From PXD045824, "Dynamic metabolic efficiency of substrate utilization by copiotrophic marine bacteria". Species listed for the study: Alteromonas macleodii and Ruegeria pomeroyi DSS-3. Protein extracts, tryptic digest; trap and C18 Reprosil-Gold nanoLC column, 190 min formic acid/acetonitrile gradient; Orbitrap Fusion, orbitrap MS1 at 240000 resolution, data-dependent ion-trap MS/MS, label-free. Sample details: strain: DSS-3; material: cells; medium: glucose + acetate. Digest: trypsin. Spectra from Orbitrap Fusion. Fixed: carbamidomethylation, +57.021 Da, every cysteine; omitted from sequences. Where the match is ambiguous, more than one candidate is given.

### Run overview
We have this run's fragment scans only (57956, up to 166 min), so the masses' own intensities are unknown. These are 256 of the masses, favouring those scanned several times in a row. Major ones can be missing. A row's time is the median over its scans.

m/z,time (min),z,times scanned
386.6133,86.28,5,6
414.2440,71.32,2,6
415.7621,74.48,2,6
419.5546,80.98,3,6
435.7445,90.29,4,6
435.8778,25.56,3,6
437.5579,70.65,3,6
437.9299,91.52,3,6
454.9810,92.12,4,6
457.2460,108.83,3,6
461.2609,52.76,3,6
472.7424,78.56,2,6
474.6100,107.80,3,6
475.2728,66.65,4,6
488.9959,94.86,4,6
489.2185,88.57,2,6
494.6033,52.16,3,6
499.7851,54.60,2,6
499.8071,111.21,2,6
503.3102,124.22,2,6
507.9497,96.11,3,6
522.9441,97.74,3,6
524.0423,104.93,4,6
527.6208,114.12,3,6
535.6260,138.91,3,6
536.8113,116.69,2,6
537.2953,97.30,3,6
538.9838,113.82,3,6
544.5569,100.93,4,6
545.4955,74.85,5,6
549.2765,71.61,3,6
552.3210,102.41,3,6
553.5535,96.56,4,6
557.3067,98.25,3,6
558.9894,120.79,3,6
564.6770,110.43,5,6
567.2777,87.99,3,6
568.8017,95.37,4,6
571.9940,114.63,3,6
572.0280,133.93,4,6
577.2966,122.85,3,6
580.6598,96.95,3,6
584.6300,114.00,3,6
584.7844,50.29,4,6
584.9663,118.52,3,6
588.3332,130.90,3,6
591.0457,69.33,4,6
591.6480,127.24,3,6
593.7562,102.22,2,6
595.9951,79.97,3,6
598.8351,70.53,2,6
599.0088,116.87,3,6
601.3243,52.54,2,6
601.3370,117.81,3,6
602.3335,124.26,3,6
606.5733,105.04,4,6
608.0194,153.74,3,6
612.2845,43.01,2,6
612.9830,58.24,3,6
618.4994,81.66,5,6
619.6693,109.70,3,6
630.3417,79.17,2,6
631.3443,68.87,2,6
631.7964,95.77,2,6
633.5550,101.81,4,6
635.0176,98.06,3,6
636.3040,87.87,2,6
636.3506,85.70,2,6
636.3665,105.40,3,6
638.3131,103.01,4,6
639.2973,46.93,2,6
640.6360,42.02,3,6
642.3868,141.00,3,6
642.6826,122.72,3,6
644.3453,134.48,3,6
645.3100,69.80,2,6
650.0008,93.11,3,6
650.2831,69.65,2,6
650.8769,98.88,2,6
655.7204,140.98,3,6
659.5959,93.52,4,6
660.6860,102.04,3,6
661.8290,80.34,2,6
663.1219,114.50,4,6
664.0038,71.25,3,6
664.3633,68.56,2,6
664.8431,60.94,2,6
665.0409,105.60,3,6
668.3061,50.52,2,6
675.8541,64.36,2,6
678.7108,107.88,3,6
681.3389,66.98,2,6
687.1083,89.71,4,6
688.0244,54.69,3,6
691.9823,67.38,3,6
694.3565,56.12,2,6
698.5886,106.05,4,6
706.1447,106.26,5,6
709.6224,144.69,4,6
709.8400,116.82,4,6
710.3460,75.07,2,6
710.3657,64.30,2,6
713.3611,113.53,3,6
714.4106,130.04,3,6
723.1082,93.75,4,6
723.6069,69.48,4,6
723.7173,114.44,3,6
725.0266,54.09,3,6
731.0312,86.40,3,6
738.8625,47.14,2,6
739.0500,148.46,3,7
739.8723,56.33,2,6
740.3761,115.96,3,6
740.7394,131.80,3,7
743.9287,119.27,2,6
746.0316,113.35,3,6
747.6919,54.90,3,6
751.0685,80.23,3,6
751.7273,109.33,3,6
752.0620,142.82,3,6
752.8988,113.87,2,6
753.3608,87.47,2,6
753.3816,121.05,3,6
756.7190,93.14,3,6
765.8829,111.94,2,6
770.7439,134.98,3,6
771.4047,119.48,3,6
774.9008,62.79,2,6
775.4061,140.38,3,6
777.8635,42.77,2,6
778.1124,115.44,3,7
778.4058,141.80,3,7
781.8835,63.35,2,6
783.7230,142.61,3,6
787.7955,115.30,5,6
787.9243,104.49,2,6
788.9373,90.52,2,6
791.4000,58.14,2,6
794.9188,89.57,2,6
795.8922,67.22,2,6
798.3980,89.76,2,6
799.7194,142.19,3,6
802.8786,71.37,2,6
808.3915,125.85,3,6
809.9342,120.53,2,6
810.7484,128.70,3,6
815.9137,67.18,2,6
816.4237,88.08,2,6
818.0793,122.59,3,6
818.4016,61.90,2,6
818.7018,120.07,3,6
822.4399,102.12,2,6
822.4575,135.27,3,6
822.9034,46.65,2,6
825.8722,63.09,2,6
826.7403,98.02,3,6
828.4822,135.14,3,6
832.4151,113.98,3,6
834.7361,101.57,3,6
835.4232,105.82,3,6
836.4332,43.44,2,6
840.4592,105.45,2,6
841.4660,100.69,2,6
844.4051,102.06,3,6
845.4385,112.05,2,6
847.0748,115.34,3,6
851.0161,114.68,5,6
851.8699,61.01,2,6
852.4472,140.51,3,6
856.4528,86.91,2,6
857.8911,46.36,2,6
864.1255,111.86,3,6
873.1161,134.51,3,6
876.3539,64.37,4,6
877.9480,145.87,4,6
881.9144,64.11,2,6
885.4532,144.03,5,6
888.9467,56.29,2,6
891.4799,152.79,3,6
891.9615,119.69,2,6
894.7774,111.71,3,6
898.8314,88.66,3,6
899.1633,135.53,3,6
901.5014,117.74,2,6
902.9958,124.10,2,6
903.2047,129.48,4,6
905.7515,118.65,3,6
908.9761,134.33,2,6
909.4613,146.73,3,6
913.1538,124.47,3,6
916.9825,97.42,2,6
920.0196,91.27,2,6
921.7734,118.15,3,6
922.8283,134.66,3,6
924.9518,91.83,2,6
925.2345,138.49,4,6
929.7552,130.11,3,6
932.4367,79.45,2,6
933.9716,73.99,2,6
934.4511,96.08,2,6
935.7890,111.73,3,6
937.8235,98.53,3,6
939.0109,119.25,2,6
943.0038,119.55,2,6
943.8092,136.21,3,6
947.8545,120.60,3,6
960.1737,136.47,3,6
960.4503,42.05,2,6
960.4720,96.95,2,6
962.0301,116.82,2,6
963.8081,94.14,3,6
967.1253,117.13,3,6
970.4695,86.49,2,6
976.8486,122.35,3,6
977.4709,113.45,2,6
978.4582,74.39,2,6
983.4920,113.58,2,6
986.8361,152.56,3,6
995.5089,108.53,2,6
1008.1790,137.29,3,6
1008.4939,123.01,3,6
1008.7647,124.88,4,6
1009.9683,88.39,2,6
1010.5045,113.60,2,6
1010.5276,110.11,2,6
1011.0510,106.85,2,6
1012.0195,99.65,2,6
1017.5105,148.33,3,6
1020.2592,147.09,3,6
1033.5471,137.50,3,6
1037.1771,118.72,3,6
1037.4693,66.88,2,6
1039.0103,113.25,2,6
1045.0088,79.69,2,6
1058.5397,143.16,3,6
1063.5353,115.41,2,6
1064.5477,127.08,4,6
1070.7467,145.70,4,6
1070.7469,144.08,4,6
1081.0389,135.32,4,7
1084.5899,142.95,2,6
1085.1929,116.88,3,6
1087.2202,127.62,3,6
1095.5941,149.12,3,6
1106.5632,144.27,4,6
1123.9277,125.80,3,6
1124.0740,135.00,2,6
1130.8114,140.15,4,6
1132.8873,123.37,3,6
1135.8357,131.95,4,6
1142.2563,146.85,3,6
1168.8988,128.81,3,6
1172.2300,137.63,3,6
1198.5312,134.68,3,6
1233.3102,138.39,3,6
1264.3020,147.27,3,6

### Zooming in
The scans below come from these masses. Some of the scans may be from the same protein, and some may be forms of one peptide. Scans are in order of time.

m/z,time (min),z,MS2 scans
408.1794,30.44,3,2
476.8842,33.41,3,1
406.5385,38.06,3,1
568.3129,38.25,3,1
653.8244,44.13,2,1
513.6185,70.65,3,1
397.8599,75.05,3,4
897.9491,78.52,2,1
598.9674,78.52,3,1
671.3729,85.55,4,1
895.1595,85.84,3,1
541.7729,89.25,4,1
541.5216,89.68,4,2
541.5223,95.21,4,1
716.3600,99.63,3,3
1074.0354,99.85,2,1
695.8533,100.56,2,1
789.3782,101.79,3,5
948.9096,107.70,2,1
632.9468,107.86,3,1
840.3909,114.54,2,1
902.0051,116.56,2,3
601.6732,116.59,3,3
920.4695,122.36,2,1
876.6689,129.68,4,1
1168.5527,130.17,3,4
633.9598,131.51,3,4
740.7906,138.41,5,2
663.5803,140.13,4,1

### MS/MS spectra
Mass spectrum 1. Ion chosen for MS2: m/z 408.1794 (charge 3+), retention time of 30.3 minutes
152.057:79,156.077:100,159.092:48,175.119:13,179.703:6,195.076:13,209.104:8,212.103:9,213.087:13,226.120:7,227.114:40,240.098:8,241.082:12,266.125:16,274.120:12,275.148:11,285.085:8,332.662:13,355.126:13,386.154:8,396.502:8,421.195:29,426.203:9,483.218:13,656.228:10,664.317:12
Suggested sequence: QEDWDKGHAH
Match probability: 99%
Assignments:
y1	156.077
imm W	159.092
y2	227.114
y4	421.195
GHA internal	266.125
y8++	483.218
b3-H2O	355.126
y6++	332.662
y6	664.317
b2-NH3	241.082
y5++	275.148
b5-H2O	656.228
y2-H2O	209.104
b2-H2O	240.098

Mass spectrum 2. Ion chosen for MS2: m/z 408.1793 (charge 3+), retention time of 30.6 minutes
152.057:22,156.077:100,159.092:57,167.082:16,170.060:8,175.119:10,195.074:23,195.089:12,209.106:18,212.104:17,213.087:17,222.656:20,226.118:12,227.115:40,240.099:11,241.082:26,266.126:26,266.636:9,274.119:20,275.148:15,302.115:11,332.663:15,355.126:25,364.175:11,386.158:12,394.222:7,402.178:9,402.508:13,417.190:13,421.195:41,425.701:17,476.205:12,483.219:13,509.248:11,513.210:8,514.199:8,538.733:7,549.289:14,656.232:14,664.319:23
The same precursor as scan 1 and at about the same time. Shared peaks include that scan's y1, y2, y4, y5++, y6, y6++ and y8++.
Suggested sequence: QEDWDKGHAH
Match probability: 99%
Assignments:
y1	156.077
imm W	159.092
y4	421.195
y2	227.115
GHA internal	266.126
b2-NH3	241.082
b3-H2O	355.126
y6	664.319
DW-CO internal	274.119
y2-H2O	209.106
y7++	425.701
y6++	332.663
y5++	275.148
y5	549.289
b5-H2O	656.232
y7-NH3++	417.190
precursor-NH3+++	402.508
y8++	483.219
GH internal	195.089
b2-H2O	240.099
DW internal	302.115
y3	364.175
y5-NH3++	266.636
precursor-H2O+++	402.178
KGHA internal	394.222
y9-H2O++	538.733

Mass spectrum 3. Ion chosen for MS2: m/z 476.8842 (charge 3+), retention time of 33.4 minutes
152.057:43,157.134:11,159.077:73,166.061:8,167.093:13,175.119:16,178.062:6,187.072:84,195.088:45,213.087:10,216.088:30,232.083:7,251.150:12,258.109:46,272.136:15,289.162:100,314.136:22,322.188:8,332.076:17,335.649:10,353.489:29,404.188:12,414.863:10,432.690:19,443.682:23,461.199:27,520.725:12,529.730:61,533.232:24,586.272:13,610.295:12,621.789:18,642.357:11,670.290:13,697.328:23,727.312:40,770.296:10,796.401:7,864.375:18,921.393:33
Suggested sequence: DAAIHGHGHEDNR
Match probability: 99%
Assignments:
y2	289.162
b2	187.072
a2	159.077
y9++	529.730
b3	258.109
HG internal	195.088
y6	727.312
y8	921.393
y8++	461.199
y4	533.232
y7++	432.690
y11++	621.789
y7	864.375
y1	175.119
y2-NH3	272.136
y10++	586.272
y5	670.290
HG-CO internal	167.093
IH internal	251.150
y9-H2O++	520.725
y3	404.188
y11+++	414.863
y5++	335.649
AIH internal	322.188

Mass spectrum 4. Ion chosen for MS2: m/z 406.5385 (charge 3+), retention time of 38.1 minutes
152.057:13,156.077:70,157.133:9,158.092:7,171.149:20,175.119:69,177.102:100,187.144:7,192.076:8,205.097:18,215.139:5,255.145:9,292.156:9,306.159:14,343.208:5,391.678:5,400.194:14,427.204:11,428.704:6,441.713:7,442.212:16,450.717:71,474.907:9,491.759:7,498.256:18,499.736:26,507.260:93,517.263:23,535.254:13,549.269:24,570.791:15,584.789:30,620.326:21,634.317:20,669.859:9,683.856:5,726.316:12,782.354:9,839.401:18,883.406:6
Suggested sequence: GFLTSERHDR
Match probability: 99%
Assignments:
a2	177.102
y8++	507.260
y7++	450.717
y1	175.119
y8-H2O++	498.256
b2	205.097
y6++	400.194
y3	427.204
y6-NH3	782.354
y4++	292.156
LT-CO internal	187.144
y1-NH3	158.092
y7-H2O++	441.713
y7-NH3	883.406
LT internal	215.139
y6-NH3++	391.678

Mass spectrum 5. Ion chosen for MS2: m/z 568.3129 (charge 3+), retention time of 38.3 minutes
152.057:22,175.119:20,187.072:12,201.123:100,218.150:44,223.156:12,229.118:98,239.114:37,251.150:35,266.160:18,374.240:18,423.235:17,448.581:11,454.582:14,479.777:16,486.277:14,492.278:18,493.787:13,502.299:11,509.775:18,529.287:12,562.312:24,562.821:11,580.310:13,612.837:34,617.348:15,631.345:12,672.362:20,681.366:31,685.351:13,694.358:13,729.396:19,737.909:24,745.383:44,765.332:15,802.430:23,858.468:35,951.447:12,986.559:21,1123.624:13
Suggested sequence: VELHTHKINEQGVAK
Match probability: 99%
Assignments:
a2	201.123
b2	229.118
y7	745.383
y2	218.150
HT internal	239.114
LH internal	251.150
y8	858.468
y11++	612.837
y12++	681.366
y13++	737.909
y10++	562.312
y14++	802.430
y9	986.559
y12-H2O++	672.362
y13-NH3++	729.396
y13+++	492.278
HK internal	266.160
y4	374.240
b7++	423.235
b8++	479.777
y12+++	454.582
y9++	493.787
b12-NH3++	685.351
b5	580.310
y10	1123.624
y6	631.345
LH-CO internal	223.156
y5	502.299

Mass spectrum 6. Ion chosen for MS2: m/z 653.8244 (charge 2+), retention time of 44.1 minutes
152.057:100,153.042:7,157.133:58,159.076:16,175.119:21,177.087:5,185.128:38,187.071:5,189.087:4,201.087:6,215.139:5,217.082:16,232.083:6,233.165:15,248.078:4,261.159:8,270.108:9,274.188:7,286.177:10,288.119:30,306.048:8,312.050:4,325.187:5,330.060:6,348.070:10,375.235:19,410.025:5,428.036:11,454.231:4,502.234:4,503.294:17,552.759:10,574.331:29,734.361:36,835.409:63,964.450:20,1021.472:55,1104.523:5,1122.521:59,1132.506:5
Suggested sequence: ALTGETCAQTVR
Match probability: 99%
Assignments:
y7	835.409
y10	1122.521
a2	157.133
y9	1021.472
b2	185.128
y6	734.361
TGE internal	288.119
y5	574.331
y1	175.119
y8	964.450
y3	375.235
y4	503.294
TG internal	159.076
b3	286.177
y10-H2O++	552.759
TGE-H2O internal	270.108
y2	274.188
LT internal	215.139
b4-H2O	325.187
GE internal	187.071
y9-H2O++	502.234
b5-H2O	454.231

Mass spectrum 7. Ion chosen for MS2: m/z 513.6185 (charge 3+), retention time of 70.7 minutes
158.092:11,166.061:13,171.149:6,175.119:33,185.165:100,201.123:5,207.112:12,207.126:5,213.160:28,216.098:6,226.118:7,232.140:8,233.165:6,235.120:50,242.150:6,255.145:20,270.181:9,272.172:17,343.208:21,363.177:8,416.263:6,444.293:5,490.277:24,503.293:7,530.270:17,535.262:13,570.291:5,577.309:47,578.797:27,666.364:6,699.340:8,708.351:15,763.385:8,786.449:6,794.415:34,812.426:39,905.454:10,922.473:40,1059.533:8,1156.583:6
Suggested sequence: LVGIPHQGAYSAIGR
Match probability: 99%
Assignments:
a2	185.165
PH internal	235.120
y9	922.473
y8	794.415
y1	175.119
b2	213.160
y11++	578.797
y10++	530.270
y1-NH3	158.092
y9-NH3	905.454
b3	270.181
y2	232.140
y10	1059.533
PHQ internal	363.177
y5	503.293
y11	1156.583
y4	416.263
AIG internal	242.150
Apparently also in the isolation window: VLQSQDGTMSFAPR, 3+, precursor 512.92. Ions: y2 272.172, y3 343.208, y4 490.277, y5 577.309, y6 708.351

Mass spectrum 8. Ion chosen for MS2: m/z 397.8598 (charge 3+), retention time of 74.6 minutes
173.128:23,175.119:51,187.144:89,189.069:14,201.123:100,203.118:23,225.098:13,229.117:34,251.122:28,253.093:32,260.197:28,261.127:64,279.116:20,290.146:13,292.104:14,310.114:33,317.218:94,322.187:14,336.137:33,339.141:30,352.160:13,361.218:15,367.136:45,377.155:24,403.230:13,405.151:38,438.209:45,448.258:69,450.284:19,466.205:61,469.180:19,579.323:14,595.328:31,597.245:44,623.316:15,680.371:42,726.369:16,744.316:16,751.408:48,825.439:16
Suggested sequence: GGDHVMFMGIK
Match probability: 99%
Assignments:
y3	317.218
y4	448.258
b5	466.205
a5	438.209
b4	367.136
b6	597.245
FMG internal	336.137
GDH internal	310.114
y5	595.328
a4	339.141
y2	260.197
b7	744.316
y6	726.369
y7	825.439
DHV internal	352.160

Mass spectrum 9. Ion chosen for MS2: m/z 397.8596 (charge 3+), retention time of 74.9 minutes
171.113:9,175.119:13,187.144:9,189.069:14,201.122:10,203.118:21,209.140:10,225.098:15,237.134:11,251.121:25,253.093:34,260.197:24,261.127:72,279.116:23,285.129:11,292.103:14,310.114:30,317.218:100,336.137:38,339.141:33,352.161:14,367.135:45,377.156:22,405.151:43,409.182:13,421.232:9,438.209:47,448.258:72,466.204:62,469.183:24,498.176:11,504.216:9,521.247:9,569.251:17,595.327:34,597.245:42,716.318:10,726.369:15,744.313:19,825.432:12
The same precursor as scan 8 and at about the same time. The peaks in common include scan 8's b6, b7, y2, y3, y4, y5, y6 and y7.
Suggested sequence: GGDHVMFMGIK
Match probability: 99%
Assignments:
y3	317.218
y4	448.258
b5	466.204
a5	438.209
b4	367.135
b6	597.245
FMG internal	336.137
DH internal	253.093
y5	595.327
a4	339.141
GDH internal	310.114
MF-CO internal	251.121
y2	260.197
MF internal	279.116
b7	744.313
a6	569.251
y6	726.369
DH-CO internal	225.098
MG internal	189.069
DHV internal	352.161
GDHV internal	409.182
y7	825.432
HV internal	237.134
a7	716.318
HV-CO internal	209.140
GI internal	171.113

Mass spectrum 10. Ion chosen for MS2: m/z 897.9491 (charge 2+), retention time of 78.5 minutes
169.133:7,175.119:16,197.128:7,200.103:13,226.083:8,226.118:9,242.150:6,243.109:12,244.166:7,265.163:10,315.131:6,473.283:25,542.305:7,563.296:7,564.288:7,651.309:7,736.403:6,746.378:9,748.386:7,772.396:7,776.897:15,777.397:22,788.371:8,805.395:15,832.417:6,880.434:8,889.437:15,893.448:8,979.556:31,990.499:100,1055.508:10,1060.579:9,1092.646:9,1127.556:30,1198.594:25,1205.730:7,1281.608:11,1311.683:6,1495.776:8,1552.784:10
Suggested sequence: NQGPSLAHPFGTDQLGR
Match probability: 99%
Assignments:
y9	990.499
y10	1127.556
y11	1198.594
y4	473.283
a8	777.397
y1	175.119
precursor-NH3++	889.437
b8	805.395
y15++	776.897
b2	243.109
y15	1552.784
y7	746.378
y14	1495.776
b2-NH3	226.083
b8-NH3	788.371
y8	893.448
b7-NH3	651.309
y14++	748.386
y10++	564.288
QL internal	242.150
y16-NH3++	832.417
y12	1311.683
Apparently also in the isolation window: EGQYLLIPVKDQPAPK, 2+, precursor 898.50. Ions: y2 244.166, b3 315.131, y9 979.556, y10 1092.646, y11 1205.730

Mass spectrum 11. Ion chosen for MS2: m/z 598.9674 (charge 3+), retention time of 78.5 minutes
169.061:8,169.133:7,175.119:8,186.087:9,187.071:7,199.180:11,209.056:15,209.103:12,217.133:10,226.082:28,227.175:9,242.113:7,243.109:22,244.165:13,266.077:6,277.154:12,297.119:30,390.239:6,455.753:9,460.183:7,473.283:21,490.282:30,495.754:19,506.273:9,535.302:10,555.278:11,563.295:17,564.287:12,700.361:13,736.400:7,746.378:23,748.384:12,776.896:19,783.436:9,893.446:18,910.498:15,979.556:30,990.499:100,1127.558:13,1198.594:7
Same neutral mass as scan 10, in a different charge state and at about the same time. The peaks in common include scan 10's y7, y8, y9, y10, y10++, y11, y14++ and y15++.
Suggested sequence: NQGPSLAHPFGTDQLGR
Match probability: 99%
Assignments:
y9	990.499
b2-NH3	226.082
y7	746.378
b2	243.109
y4	473.283
y15++	776.896
y9++	495.754
y8	893.446
y10	1127.558
y14++	748.384
y10++	564.287
AH internal	209.103
y10-H2O++	555.278
QG internal	186.087
PSLAH internal	506.273
y1	175.119
GPS internal	242.113
y11	1198.594

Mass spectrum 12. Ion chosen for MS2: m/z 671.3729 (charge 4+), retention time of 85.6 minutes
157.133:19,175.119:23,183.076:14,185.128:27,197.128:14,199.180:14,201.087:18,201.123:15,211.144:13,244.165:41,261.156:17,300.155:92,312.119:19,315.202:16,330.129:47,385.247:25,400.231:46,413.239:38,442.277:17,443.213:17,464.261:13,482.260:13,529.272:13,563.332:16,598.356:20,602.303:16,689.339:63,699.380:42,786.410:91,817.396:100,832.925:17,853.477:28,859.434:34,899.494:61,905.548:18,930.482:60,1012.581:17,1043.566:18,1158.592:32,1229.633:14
Suggested sequence: LKEVQPPLILCTHAQTPEAIQAPK
Match probability: 90%
Assignments:
y2	244.165
y8	853.477
b5	598.356
b8	905.548
y15++	832.925
y3	315.202

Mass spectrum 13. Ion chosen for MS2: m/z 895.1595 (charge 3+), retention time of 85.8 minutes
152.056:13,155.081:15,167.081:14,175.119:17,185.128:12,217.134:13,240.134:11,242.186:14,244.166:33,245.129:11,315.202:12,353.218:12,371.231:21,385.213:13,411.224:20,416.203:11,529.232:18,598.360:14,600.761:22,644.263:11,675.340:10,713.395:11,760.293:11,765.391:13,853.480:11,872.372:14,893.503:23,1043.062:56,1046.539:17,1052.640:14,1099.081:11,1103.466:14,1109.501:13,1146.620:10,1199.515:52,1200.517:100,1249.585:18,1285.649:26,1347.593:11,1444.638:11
Suggested sequence: LKEVQPPLILCTHAQTPEAIQAPK at M+1
Match probability: 90%
Assignments:
y19++	1043.062
y2	244.166
b3	371.231
PEAI internal	411.224
b5	598.360
b2	242.186
b3-H2O	353.218
y3	315.202
y8	853.480

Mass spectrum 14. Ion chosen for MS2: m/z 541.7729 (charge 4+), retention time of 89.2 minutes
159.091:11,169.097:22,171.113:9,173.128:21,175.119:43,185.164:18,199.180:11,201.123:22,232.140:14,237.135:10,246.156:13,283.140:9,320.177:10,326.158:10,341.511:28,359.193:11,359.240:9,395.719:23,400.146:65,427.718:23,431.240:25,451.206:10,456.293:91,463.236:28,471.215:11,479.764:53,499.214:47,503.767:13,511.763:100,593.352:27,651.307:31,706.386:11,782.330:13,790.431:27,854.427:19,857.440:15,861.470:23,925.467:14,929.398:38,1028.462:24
Suggested sequence: MMHVPEGFVIPAGGM[+15.9949]HPLAR at M+1
Match probability: 99%
Assignments:
y10++	511.763
y4	456.293
b3	400.146
y10-CH4SO++	479.764
b4	499.214
y1	175.119
b8	929.398
y9++	463.236
y10+++	341.511
y8-CH4SO	790.431
y5	593.352
y9-CH4SO++	431.240
b9	1028.462
y9-CH4SO	861.470
y8-CH4SO++	395.719
y8++	427.718
PA internal	169.097
y8	854.427
y9	925.467
y2	246.156
b7	782.330
HV internal	237.135
PAGG internal	283.140
y3	359.240

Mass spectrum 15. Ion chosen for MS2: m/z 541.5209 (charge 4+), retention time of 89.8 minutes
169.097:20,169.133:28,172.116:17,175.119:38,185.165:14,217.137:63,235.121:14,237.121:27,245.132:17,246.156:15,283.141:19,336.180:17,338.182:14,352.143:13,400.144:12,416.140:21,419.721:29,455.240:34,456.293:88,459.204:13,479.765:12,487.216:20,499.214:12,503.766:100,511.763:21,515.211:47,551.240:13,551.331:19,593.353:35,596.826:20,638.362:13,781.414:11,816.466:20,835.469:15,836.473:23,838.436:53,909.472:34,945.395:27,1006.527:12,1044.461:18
Suggested sequence: MM[+15.9949]HVPEGFVIPAGGMHPLAR
Match probability: 50%
Runners-up: M[+15.9949]MHVPEGFVIPAGGMHPLAR (confidence 45%)
Assignments (best match):
y10++	503.766
y4	456.293
y8	838.436
b4	515.211
y1	175.119
y5	593.353
y9	909.472
y9++	455.240
y8++	419.721
b8	945.395
b3	416.140
a4	487.216
PA internal	169.097
PAGG internal	283.141
b9	1044.461
y10+++	336.180
y2	246.156
HP internal	235.121
PAGGMH internal	551.240
b3-CH4SO	352.143
y10	1006.527
y7	781.414

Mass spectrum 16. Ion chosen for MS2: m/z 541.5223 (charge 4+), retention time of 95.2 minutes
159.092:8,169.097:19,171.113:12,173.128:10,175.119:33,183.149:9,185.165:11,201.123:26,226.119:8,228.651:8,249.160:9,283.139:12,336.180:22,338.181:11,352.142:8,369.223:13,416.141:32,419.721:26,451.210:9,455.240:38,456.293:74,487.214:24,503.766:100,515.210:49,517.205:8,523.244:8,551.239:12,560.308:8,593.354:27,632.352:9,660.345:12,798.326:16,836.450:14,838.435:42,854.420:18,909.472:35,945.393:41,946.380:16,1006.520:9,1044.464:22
Suggested sequence: M[+15.9949]MHVPEGFVIPAGGMHPLAR
Match probability: 50%
Runners-up: MM[+15.9949]HVPEGFVIPAGGMHPLAR (confidence 45%)
Assignments (best match):
y10++	503.766
y4	456.293
b4	515.210
y8	838.435
b8	945.393
y9++	455.240
y9	909.472
y1	175.119
b3	416.141
y5	593.354
y8++	419.721
a4	487.214
y10+++	336.180
b9	1044.464
PA internal	169.097
b7	798.326
PAGGMH internal	551.239
PAGG internal	283.139
b4-CH4SO	451.210
y10	1006.520
PAG internal	226.119
b3-CH4SO	352.142
y4++	228.651
y11++	560.308

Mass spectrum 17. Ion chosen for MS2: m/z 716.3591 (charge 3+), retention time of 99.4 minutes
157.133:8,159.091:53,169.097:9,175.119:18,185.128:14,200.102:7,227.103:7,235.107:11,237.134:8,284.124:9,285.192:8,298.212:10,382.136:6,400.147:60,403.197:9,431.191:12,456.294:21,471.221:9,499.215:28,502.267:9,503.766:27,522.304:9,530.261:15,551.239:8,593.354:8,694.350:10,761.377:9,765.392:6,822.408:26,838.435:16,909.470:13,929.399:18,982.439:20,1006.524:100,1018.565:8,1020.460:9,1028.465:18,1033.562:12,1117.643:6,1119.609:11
Suggested sequence: MMHVPEGFVIPAGGMHPLAR
Match probability: 99%
Assignments:
y10	1006.524
b3	400.147
b4	499.215
y10++	503.766
y4	456.294
b8	929.399
y1	175.119
b9	1028.465
y8	838.435
PEGFV internal	530.261
LA internal	185.128
y9	909.470
PEGF internal	431.191
y11	1119.609
PEG internal	284.124
a4	471.221
PA internal	169.097
HV internal	237.134
PAGGMH internal	551.239
y5	593.354
LA-CO internal	157.133
PE internal	227.103
b3-H2O	382.136

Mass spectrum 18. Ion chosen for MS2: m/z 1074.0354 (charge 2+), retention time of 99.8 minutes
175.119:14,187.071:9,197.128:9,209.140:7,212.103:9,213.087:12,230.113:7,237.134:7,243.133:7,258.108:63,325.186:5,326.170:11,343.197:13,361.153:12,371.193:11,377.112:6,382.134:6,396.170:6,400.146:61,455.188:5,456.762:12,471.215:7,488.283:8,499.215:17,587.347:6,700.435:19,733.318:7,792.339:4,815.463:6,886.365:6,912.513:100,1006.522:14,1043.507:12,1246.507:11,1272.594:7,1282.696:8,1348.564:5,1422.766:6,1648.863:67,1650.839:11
The same neutral mass as scan 17, at another charge and at about the same time. Shared peaks include that scan's b3, b4, y1 and y10.
Suggested sequence: MMHVPEGFVIPAGGMHPLAR
Match probability: 90%
Assignments:
y16	1648.863
b3	400.146
b4	499.215
y1	175.119
y10	1006.522
VPE internal	326.170
y14	1422.766
b3-H2O	382.134

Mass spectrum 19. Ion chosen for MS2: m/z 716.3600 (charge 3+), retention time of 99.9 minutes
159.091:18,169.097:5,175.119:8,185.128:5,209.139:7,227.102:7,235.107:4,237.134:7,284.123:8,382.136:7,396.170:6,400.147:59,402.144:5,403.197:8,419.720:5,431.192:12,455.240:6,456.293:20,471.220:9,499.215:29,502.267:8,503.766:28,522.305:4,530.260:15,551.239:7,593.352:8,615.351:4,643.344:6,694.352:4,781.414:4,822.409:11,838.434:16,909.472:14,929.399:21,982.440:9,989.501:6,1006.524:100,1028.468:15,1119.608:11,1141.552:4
Same neutral mass as scan 18, in a different charge state and at about the same time. Shared peaks include that scan's b3, b4, y1 and y10.
Suggested sequence: MMHVPEGFVIPAGGMHPLAR
Match probability: 99%
Assignments:
y10	1006.524
b3	400.147
b4	499.215
y10++	503.766
b8	929.399
y4	456.293
y8	838.434
b9	1028.468
PEGFV internal	530.260
y9	909.472
PEGF internal	431.192
y11	1119.608
a4	471.220
PEG internal	284.123
y1	175.119
y5	593.352
b3-H2O	382.136
HV internal	237.134
PAGGMH internal	551.239
HV-CO internal	209.139
PE internal	227.102
PEGFVI internal	643.344
y9++	455.240
y10-NH3	989.501
y8++	419.720
PA internal	169.097
LA internal	185.128
b10	1141.552
y7	781.414

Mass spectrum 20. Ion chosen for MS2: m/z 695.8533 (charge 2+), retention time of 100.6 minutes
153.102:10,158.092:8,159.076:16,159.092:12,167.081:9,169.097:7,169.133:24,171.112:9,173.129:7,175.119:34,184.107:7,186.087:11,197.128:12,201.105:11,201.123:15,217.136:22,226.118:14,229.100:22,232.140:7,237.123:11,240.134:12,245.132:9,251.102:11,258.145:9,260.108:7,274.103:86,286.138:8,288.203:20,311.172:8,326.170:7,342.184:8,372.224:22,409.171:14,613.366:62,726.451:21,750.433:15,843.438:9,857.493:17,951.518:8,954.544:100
Suggested sequence: TGDYPMLPVEIR
Match probability: 99%
Assignments:
y8	954.544
b3	274.103
y5	613.366
y1	175.119
PV-CO internal	169.133
ML-CO internal	217.136
PM internal	229.100
y6	726.451
y2	288.203
y7	857.493
b2	159.076
PV internal	197.128
PM-CO internal	201.105
ML internal	245.132
PML internal	342.184
y1-NH3	158.092
PVE internal	326.170

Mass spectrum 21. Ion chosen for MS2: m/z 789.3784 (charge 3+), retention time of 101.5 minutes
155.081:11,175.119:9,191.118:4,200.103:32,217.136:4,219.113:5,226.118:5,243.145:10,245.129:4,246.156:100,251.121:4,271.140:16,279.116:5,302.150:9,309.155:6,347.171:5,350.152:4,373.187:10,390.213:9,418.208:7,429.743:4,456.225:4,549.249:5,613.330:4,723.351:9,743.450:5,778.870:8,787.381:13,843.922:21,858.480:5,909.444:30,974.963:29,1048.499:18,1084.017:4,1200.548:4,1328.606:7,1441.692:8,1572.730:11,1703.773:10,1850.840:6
Suggested sequence: AGAAFMMIQNTGAEDDRLIDAR
Match probability: 99%
Assignments:
y2	246.156
b3	200.103
y16++	909.444
y17++	974.963
y15++	843.922
y18++	1048.499
b4	271.140
y14++	787.381
a4	243.145
y1	175.119
y13++	723.351
a5	390.213
y14-NH3++	778.870
b5	418.208
GAAF internal	347.171
y6	743.450
FM internal	279.116
y7	858.480
b6	549.249
AF internal	219.113
FM-CO internal	251.121
y7++	429.743
y19++	1084.017
AFM internal	350.152
AF-CO internal	191.118

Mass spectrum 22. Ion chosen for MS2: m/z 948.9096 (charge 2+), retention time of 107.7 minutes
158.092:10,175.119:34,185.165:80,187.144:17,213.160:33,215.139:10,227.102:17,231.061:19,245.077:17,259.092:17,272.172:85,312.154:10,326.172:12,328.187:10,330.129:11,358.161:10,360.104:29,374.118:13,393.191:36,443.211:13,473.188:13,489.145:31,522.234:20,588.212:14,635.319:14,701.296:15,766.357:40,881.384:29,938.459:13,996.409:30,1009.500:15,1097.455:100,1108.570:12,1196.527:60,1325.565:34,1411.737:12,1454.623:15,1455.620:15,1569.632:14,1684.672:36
Suggested sequence: LVDDEEVTDDMLESMR
Match probability: 99%
Assignments:
y9	1097.455
a2	185.165
y10	1196.527
y6	766.357
y14	1684.672
y3	393.191
y1	175.119
y11	1325.565
b2	213.160
DDEE internal	489.145
y8	996.409
y7	881.384
DDE internal	360.104
y4	522.234
DD internal	231.061
EE internal	259.092
DE internal	245.077
y12 isotope	1455.620
b6	701.296
y12	1454.623
y13	1569.632
y5	635.319
DEE internal	374.118
b4	443.211
DEEV internal	473.188
VDD internal	330.129
EEV internal	358.161
b3	328.187
y1-NH3	158.092

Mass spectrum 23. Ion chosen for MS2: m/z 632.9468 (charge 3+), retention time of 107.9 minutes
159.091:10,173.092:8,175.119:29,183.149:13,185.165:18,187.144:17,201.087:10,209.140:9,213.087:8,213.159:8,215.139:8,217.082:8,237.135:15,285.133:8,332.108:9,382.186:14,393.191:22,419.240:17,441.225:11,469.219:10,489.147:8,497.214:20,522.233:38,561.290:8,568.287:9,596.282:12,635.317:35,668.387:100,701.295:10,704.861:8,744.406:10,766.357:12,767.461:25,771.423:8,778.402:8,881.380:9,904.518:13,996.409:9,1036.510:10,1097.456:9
The same neutral mass as scan 22, in a different charge state and at about the same time. Shared peaks include scan 22's y1, y3, y4, y5, y6, y7, y8 and y9.
Suggested sequence: LVDDEEVTDDMLESMR
Match probability: 99%
Assignments:
y4	522.233
y5	635.317
y1	175.119
y3	393.191
a2	185.165
y6	766.357
b6	701.295
y7	881.380
TDD internal	332.108
y9	1097.456
y8	996.409
DDEE internal	489.147
b2	213.159

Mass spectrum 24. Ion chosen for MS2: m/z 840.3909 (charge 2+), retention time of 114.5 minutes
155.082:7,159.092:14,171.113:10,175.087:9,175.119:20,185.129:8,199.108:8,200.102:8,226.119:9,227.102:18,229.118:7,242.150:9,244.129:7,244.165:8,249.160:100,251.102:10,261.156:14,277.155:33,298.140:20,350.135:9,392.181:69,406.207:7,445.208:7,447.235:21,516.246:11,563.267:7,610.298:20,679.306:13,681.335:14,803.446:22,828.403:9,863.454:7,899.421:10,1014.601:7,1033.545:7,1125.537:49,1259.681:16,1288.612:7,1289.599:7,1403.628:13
Suggested sequence: YIDYPEAFAYWNK
Match probability: 99%
Assignments:
a2	249.160
b3	392.181
y9	1125.537
b2	277.155
y3	447.235
y4	610.298
PEA internal	298.140
PE internal	227.102
y5	681.335
y2	261.156
imm W	159.092
PEAFAY internal	679.306
y11	1403.628
PEAFA internal	516.246
y6	828.403
PE-CO internal	199.108
ID internal	229.118
y2-NH3	244.129
PEAF internal	445.208
y9++	563.267

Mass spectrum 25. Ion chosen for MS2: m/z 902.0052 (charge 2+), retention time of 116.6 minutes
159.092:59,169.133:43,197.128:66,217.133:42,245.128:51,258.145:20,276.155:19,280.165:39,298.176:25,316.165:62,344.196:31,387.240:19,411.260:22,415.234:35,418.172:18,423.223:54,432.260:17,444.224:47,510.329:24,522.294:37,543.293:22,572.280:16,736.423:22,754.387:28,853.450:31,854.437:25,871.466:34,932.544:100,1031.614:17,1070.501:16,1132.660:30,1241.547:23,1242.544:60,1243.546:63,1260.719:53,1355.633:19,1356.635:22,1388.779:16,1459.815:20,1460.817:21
Suggested sequence: VPFAQGATVPVTLVFEK
Match probability: 99%
Assignments:
y8	932.544
b2	197.128
PFA internal	316.165
y3	423.223
y12	1260.719
PF internal	245.128
PFAQ internal	444.224
a2	169.133
PF-CO internal	217.133
TVP-H2O internal	280.165
y4	522.294
b4	415.234
b9	871.466
b3	344.196
b9-H2O	853.450
y10	1132.660
b8-H2O	754.387
TVP internal	298.176
b9-NH3	854.437
PVTLV internal	510.329
y6	736.423
b5	543.293
PVTL internal	411.260
y14 isotope	1460.817
y14	1459.815
y2-H2O	258.145
y2	276.155
a4	387.240
y9	1031.614
y13	1388.779
PFAQGA internal	572.280

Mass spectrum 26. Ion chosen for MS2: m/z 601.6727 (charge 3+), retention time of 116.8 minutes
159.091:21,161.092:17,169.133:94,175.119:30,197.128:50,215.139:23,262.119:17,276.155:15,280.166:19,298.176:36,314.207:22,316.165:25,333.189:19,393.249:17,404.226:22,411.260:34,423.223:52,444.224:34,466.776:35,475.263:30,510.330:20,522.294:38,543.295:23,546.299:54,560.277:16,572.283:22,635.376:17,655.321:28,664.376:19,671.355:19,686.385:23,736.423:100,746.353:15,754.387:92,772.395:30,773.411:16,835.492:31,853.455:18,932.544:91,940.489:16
The same neutral mass as scan 25, at another charge and at about the same time. The peaks in common include scan 25's b2, b5, y2, y3, y4, y6 and y8.
Suggested sequence: VPFAQGATVPVTLVFEK
Match probability: 99%
Assignments:
y6	736.423
a2	169.133
b8-H2O	754.387
y8	932.544
y3	423.223
b2	197.128
y4	522.294
TVP internal	298.176
y8++	466.776
PVTL internal	411.260
PFAQ internal	444.224
y7	835.492
b8	772.395
PFA internal	316.165
TL internal	215.139
y13-NH3++	686.385
b5	543.295
VTL internal	314.207
PFAQGA internal	572.283
PVTLV internal	510.330
b7	671.355
TVP-H2O internal	280.166
b9-H2O	853.455
y5	635.376
y2	276.155

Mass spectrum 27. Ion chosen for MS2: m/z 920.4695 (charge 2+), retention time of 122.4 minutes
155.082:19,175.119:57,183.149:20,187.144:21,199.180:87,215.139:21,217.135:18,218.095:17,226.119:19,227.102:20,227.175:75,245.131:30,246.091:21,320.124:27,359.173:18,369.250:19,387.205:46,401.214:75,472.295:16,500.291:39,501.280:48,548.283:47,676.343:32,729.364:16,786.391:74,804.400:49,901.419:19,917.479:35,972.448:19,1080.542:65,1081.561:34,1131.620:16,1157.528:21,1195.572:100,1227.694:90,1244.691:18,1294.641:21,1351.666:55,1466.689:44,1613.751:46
Suggested sequence: LLFDGVDYLQQFPER
Match probability: 99%
Assignments:
y9	1195.572
a2	199.180
y3	401.214
b2	227.175
y6-H2O	786.391
y8	1080.542
y1	175.119
y11	1351.666
y6	804.400
y4	548.283
y13	1613.751
y12	1466.689
y7	917.479
y5	676.343
FDG internal	320.124
y10	1294.641
PE internal	227.102

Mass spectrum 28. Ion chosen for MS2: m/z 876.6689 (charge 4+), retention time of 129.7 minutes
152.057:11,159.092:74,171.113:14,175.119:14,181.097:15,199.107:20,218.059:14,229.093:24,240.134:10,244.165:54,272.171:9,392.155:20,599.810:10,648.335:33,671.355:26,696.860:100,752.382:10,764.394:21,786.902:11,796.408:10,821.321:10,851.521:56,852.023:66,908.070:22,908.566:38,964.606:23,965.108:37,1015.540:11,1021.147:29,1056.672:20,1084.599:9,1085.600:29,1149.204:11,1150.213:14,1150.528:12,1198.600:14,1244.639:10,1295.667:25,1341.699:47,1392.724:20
Suggested sequence: NNYWNEYADTLEWTLPTPPPEHTFETLPK
Match probability: 90%
Assignments:
y12++	696.860
imm W	159.092
y2	244.165
y11++	648.335
y11	1295.667
b2	229.093
b3	392.155
y12	1392.724
y10	1198.600
y14-H2O++	786.902
b6	821.321
y10++	599.810

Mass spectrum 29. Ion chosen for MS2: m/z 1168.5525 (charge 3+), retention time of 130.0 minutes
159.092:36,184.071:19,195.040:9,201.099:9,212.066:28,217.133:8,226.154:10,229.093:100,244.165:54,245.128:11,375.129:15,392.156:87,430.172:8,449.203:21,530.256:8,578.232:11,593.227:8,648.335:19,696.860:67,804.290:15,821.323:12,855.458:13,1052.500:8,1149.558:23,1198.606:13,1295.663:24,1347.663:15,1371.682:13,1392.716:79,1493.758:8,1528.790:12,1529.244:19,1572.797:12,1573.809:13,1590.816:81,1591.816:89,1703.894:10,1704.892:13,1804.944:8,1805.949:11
Same neutral mass as scan 28, in a different charge state and at about the same time. The peaks in common include that scan's b3, b6, y2, y10, y11, y11++, y12 and y12++.
Suggested sequence: NNYWNEYADTLEWTLPTPPPEHTFETLPK
Match probability: 90%
Assignments:
b2	229.093
y14 isotope	1591.816
b3	392.156
y14	1590.816
y12	1392.716
y12++	696.860
y2	244.165
imm W	159.092
b2-NH3	212.066
y11	1295.663
y11++	648.335
b6-NH3	804.290
b3-NH3	375.129
y14-H2O isotope	1573.809
y10	1198.606
y15 isotope	1704.892
b6	821.323
y14-H2O	1572.797
b4	578.232
y16 isotope	1805.949
y2-H2O	226.154
y15	1703.894
a2	201.099
y16	1804.944
TLEW internal	530.256
y13	1493.758
WNE internal	430.172

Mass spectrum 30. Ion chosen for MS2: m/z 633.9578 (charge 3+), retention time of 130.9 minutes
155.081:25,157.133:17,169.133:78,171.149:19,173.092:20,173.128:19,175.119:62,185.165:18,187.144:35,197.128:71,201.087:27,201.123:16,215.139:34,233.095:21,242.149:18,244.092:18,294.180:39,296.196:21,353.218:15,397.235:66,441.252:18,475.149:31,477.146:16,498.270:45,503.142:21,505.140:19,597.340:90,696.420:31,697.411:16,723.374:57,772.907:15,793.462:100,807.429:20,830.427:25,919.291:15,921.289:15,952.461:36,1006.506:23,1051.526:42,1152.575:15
Suggested sequence: no reliable match

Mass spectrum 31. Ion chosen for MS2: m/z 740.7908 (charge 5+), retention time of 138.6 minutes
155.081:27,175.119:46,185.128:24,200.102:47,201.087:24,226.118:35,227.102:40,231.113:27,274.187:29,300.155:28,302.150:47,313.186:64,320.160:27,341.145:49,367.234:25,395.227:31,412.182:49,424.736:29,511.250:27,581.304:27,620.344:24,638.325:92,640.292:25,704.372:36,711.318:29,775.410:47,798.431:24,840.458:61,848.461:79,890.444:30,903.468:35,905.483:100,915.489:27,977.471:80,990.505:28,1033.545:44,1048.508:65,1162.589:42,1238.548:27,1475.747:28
Suggested sequence: unassigned

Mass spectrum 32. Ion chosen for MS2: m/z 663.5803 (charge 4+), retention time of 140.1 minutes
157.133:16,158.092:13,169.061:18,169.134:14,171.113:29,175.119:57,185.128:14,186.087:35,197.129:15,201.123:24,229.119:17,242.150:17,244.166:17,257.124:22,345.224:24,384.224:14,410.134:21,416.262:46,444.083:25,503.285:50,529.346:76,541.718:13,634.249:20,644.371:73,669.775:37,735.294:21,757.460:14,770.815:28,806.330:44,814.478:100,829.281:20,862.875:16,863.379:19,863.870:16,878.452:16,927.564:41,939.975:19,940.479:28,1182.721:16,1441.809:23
Suggested sequence: no peptide assigned

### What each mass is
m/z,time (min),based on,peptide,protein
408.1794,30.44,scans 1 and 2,QEDWDKGHAH,ctaD
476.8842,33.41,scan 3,DAAIHGHGHEDNR,ctaD
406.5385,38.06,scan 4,GFLTSERHDR,"Transcriptional regulator, putative (Q5LVT1)"
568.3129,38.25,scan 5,VELHTHKINEQGVAK,Copper-binding protein (Q5LUS7)
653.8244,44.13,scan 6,ALTGETCAQTVR,"Transcriptional regulator, AraC family (Q5LME8)"
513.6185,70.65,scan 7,LVGIPHQGAYSAIGR,"Transcriptional regulator, AraC family (Q5LME8)"
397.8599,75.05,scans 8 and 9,GGDHVMFMGIK,Copper-binding protein (Q5LUS7)
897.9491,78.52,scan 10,NQGPSLAHPFGTDQLGR,"Peptide/nickel/opine uptake family ABC transporter, permease protein (Q5LPN2)"
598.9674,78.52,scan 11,NQGPSLAHPFGTDQLGR,"Peptide/nickel/opine uptake family ABC transporter, permease protein (Q5LPN2)"
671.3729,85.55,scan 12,LKEVQPPLILCTHAQTPEAIQAPK,NADPH-dependent FMN reductase-like domain-containing protein (Q5LX19)
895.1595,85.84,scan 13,LKEVQPPLILCTHAQTPEAIQAPK at M+1,NADPH-dependent FMN reductase-like domain-containing protein (Q5LX19)
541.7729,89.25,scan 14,MMHVPEGFVIPAGGM[+15.9949]HPLAR at M+1,Copper-binding protein (Q5LUS7)
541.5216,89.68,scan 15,MM[+15.9949]HVPEGFVIPAGGMHPLAR (site uncertain),Copper-binding protein (Q5LUS7)
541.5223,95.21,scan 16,M[+15.9949]MHVPEGFVIPAGGMHPLAR (site uncertain),Copper-binding protein (Q5LUS7)
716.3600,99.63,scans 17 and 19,MMHVPEGFVIPAGGMHPLAR,Copper-binding protein (Q5LUS7)
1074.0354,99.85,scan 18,MMHVPEGFVIPAGGMHPLAR,Copper-binding protein (Q5LUS7)
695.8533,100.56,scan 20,TGDYPMLPVEIR,"Transcriptional regulator, AraC family (Q5LME8)"
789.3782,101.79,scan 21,AGAAFMMIQNTGAEDDRLIDAR,Copper-binding protein (Q5LUS7)
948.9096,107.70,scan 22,LVDDEEVTDDMLESMR,"Transcriptional regulator, putative (Q5LVT1)"
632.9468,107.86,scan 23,LVDDEEVTDDMLESMR,"Transcriptional regulator, putative (Q5LVT1)"
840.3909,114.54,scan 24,YIDYPEAFAYWNK,ctaD
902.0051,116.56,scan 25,VPFAQGATVPVTLVFEK,Copper-binding protein (Q5LUS7)
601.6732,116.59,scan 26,VPFAQGATVPVTLVFEK,Copper-binding protein (Q5LUS7)
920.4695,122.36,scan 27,LLFDGVDYLQQFPER,"Peptide/nickel/opine uptake family ABC transporter, permease protein (Q5LPN2)"
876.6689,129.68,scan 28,NNYWNEYADTLEWTLPTPPPEHTFETLPK,ctaD
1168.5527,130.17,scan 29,NNYWNEYADTLEWTLPTPPPEHTFETLPK,ctaD
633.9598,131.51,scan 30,unassigned,-
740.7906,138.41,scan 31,unassigned,-
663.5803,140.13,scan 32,unassigned,-

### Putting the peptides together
- Scans 1, 2, 3, 24, 28 and 29: 4 peptides of Cytochrome c oxidase subunit 1 (ctaD, Q5LTN0). These scans cover residues 3-15, 469-481 and 514-552 of its 552 residues.
- Scans 4, 22 and 23: 2 peptides of Transcriptional regulator, putative (SPO0614, Q5LVT1). These scans cover residues 58-67 and 104-119 of its 131 residues.
- Scans 5, 8, 9, 14, 15, 16, 17, 18, 19, 21, 25 and 26: 5 peptides of Copper-binding protein (SPO0976, Q5LUS7). These scans cover residues 42-63 and 70-132 of its 159 residues.
- Scans 6, 7 and 20: 3 peptides of Transcriptional regulator, AraC family (SPO3615, Q5LME8). These scans cover residues 45-56, 119-130 and 137-151 of its 276 residues.
- Scans 10, 11 and 27: 2 peptides of Peptide/nickel/opine uptake family ABC transporter, permease protein (SPO2816, Q5LPN2). These scans cover residues 64-80 and 256-270 of its 303 residues.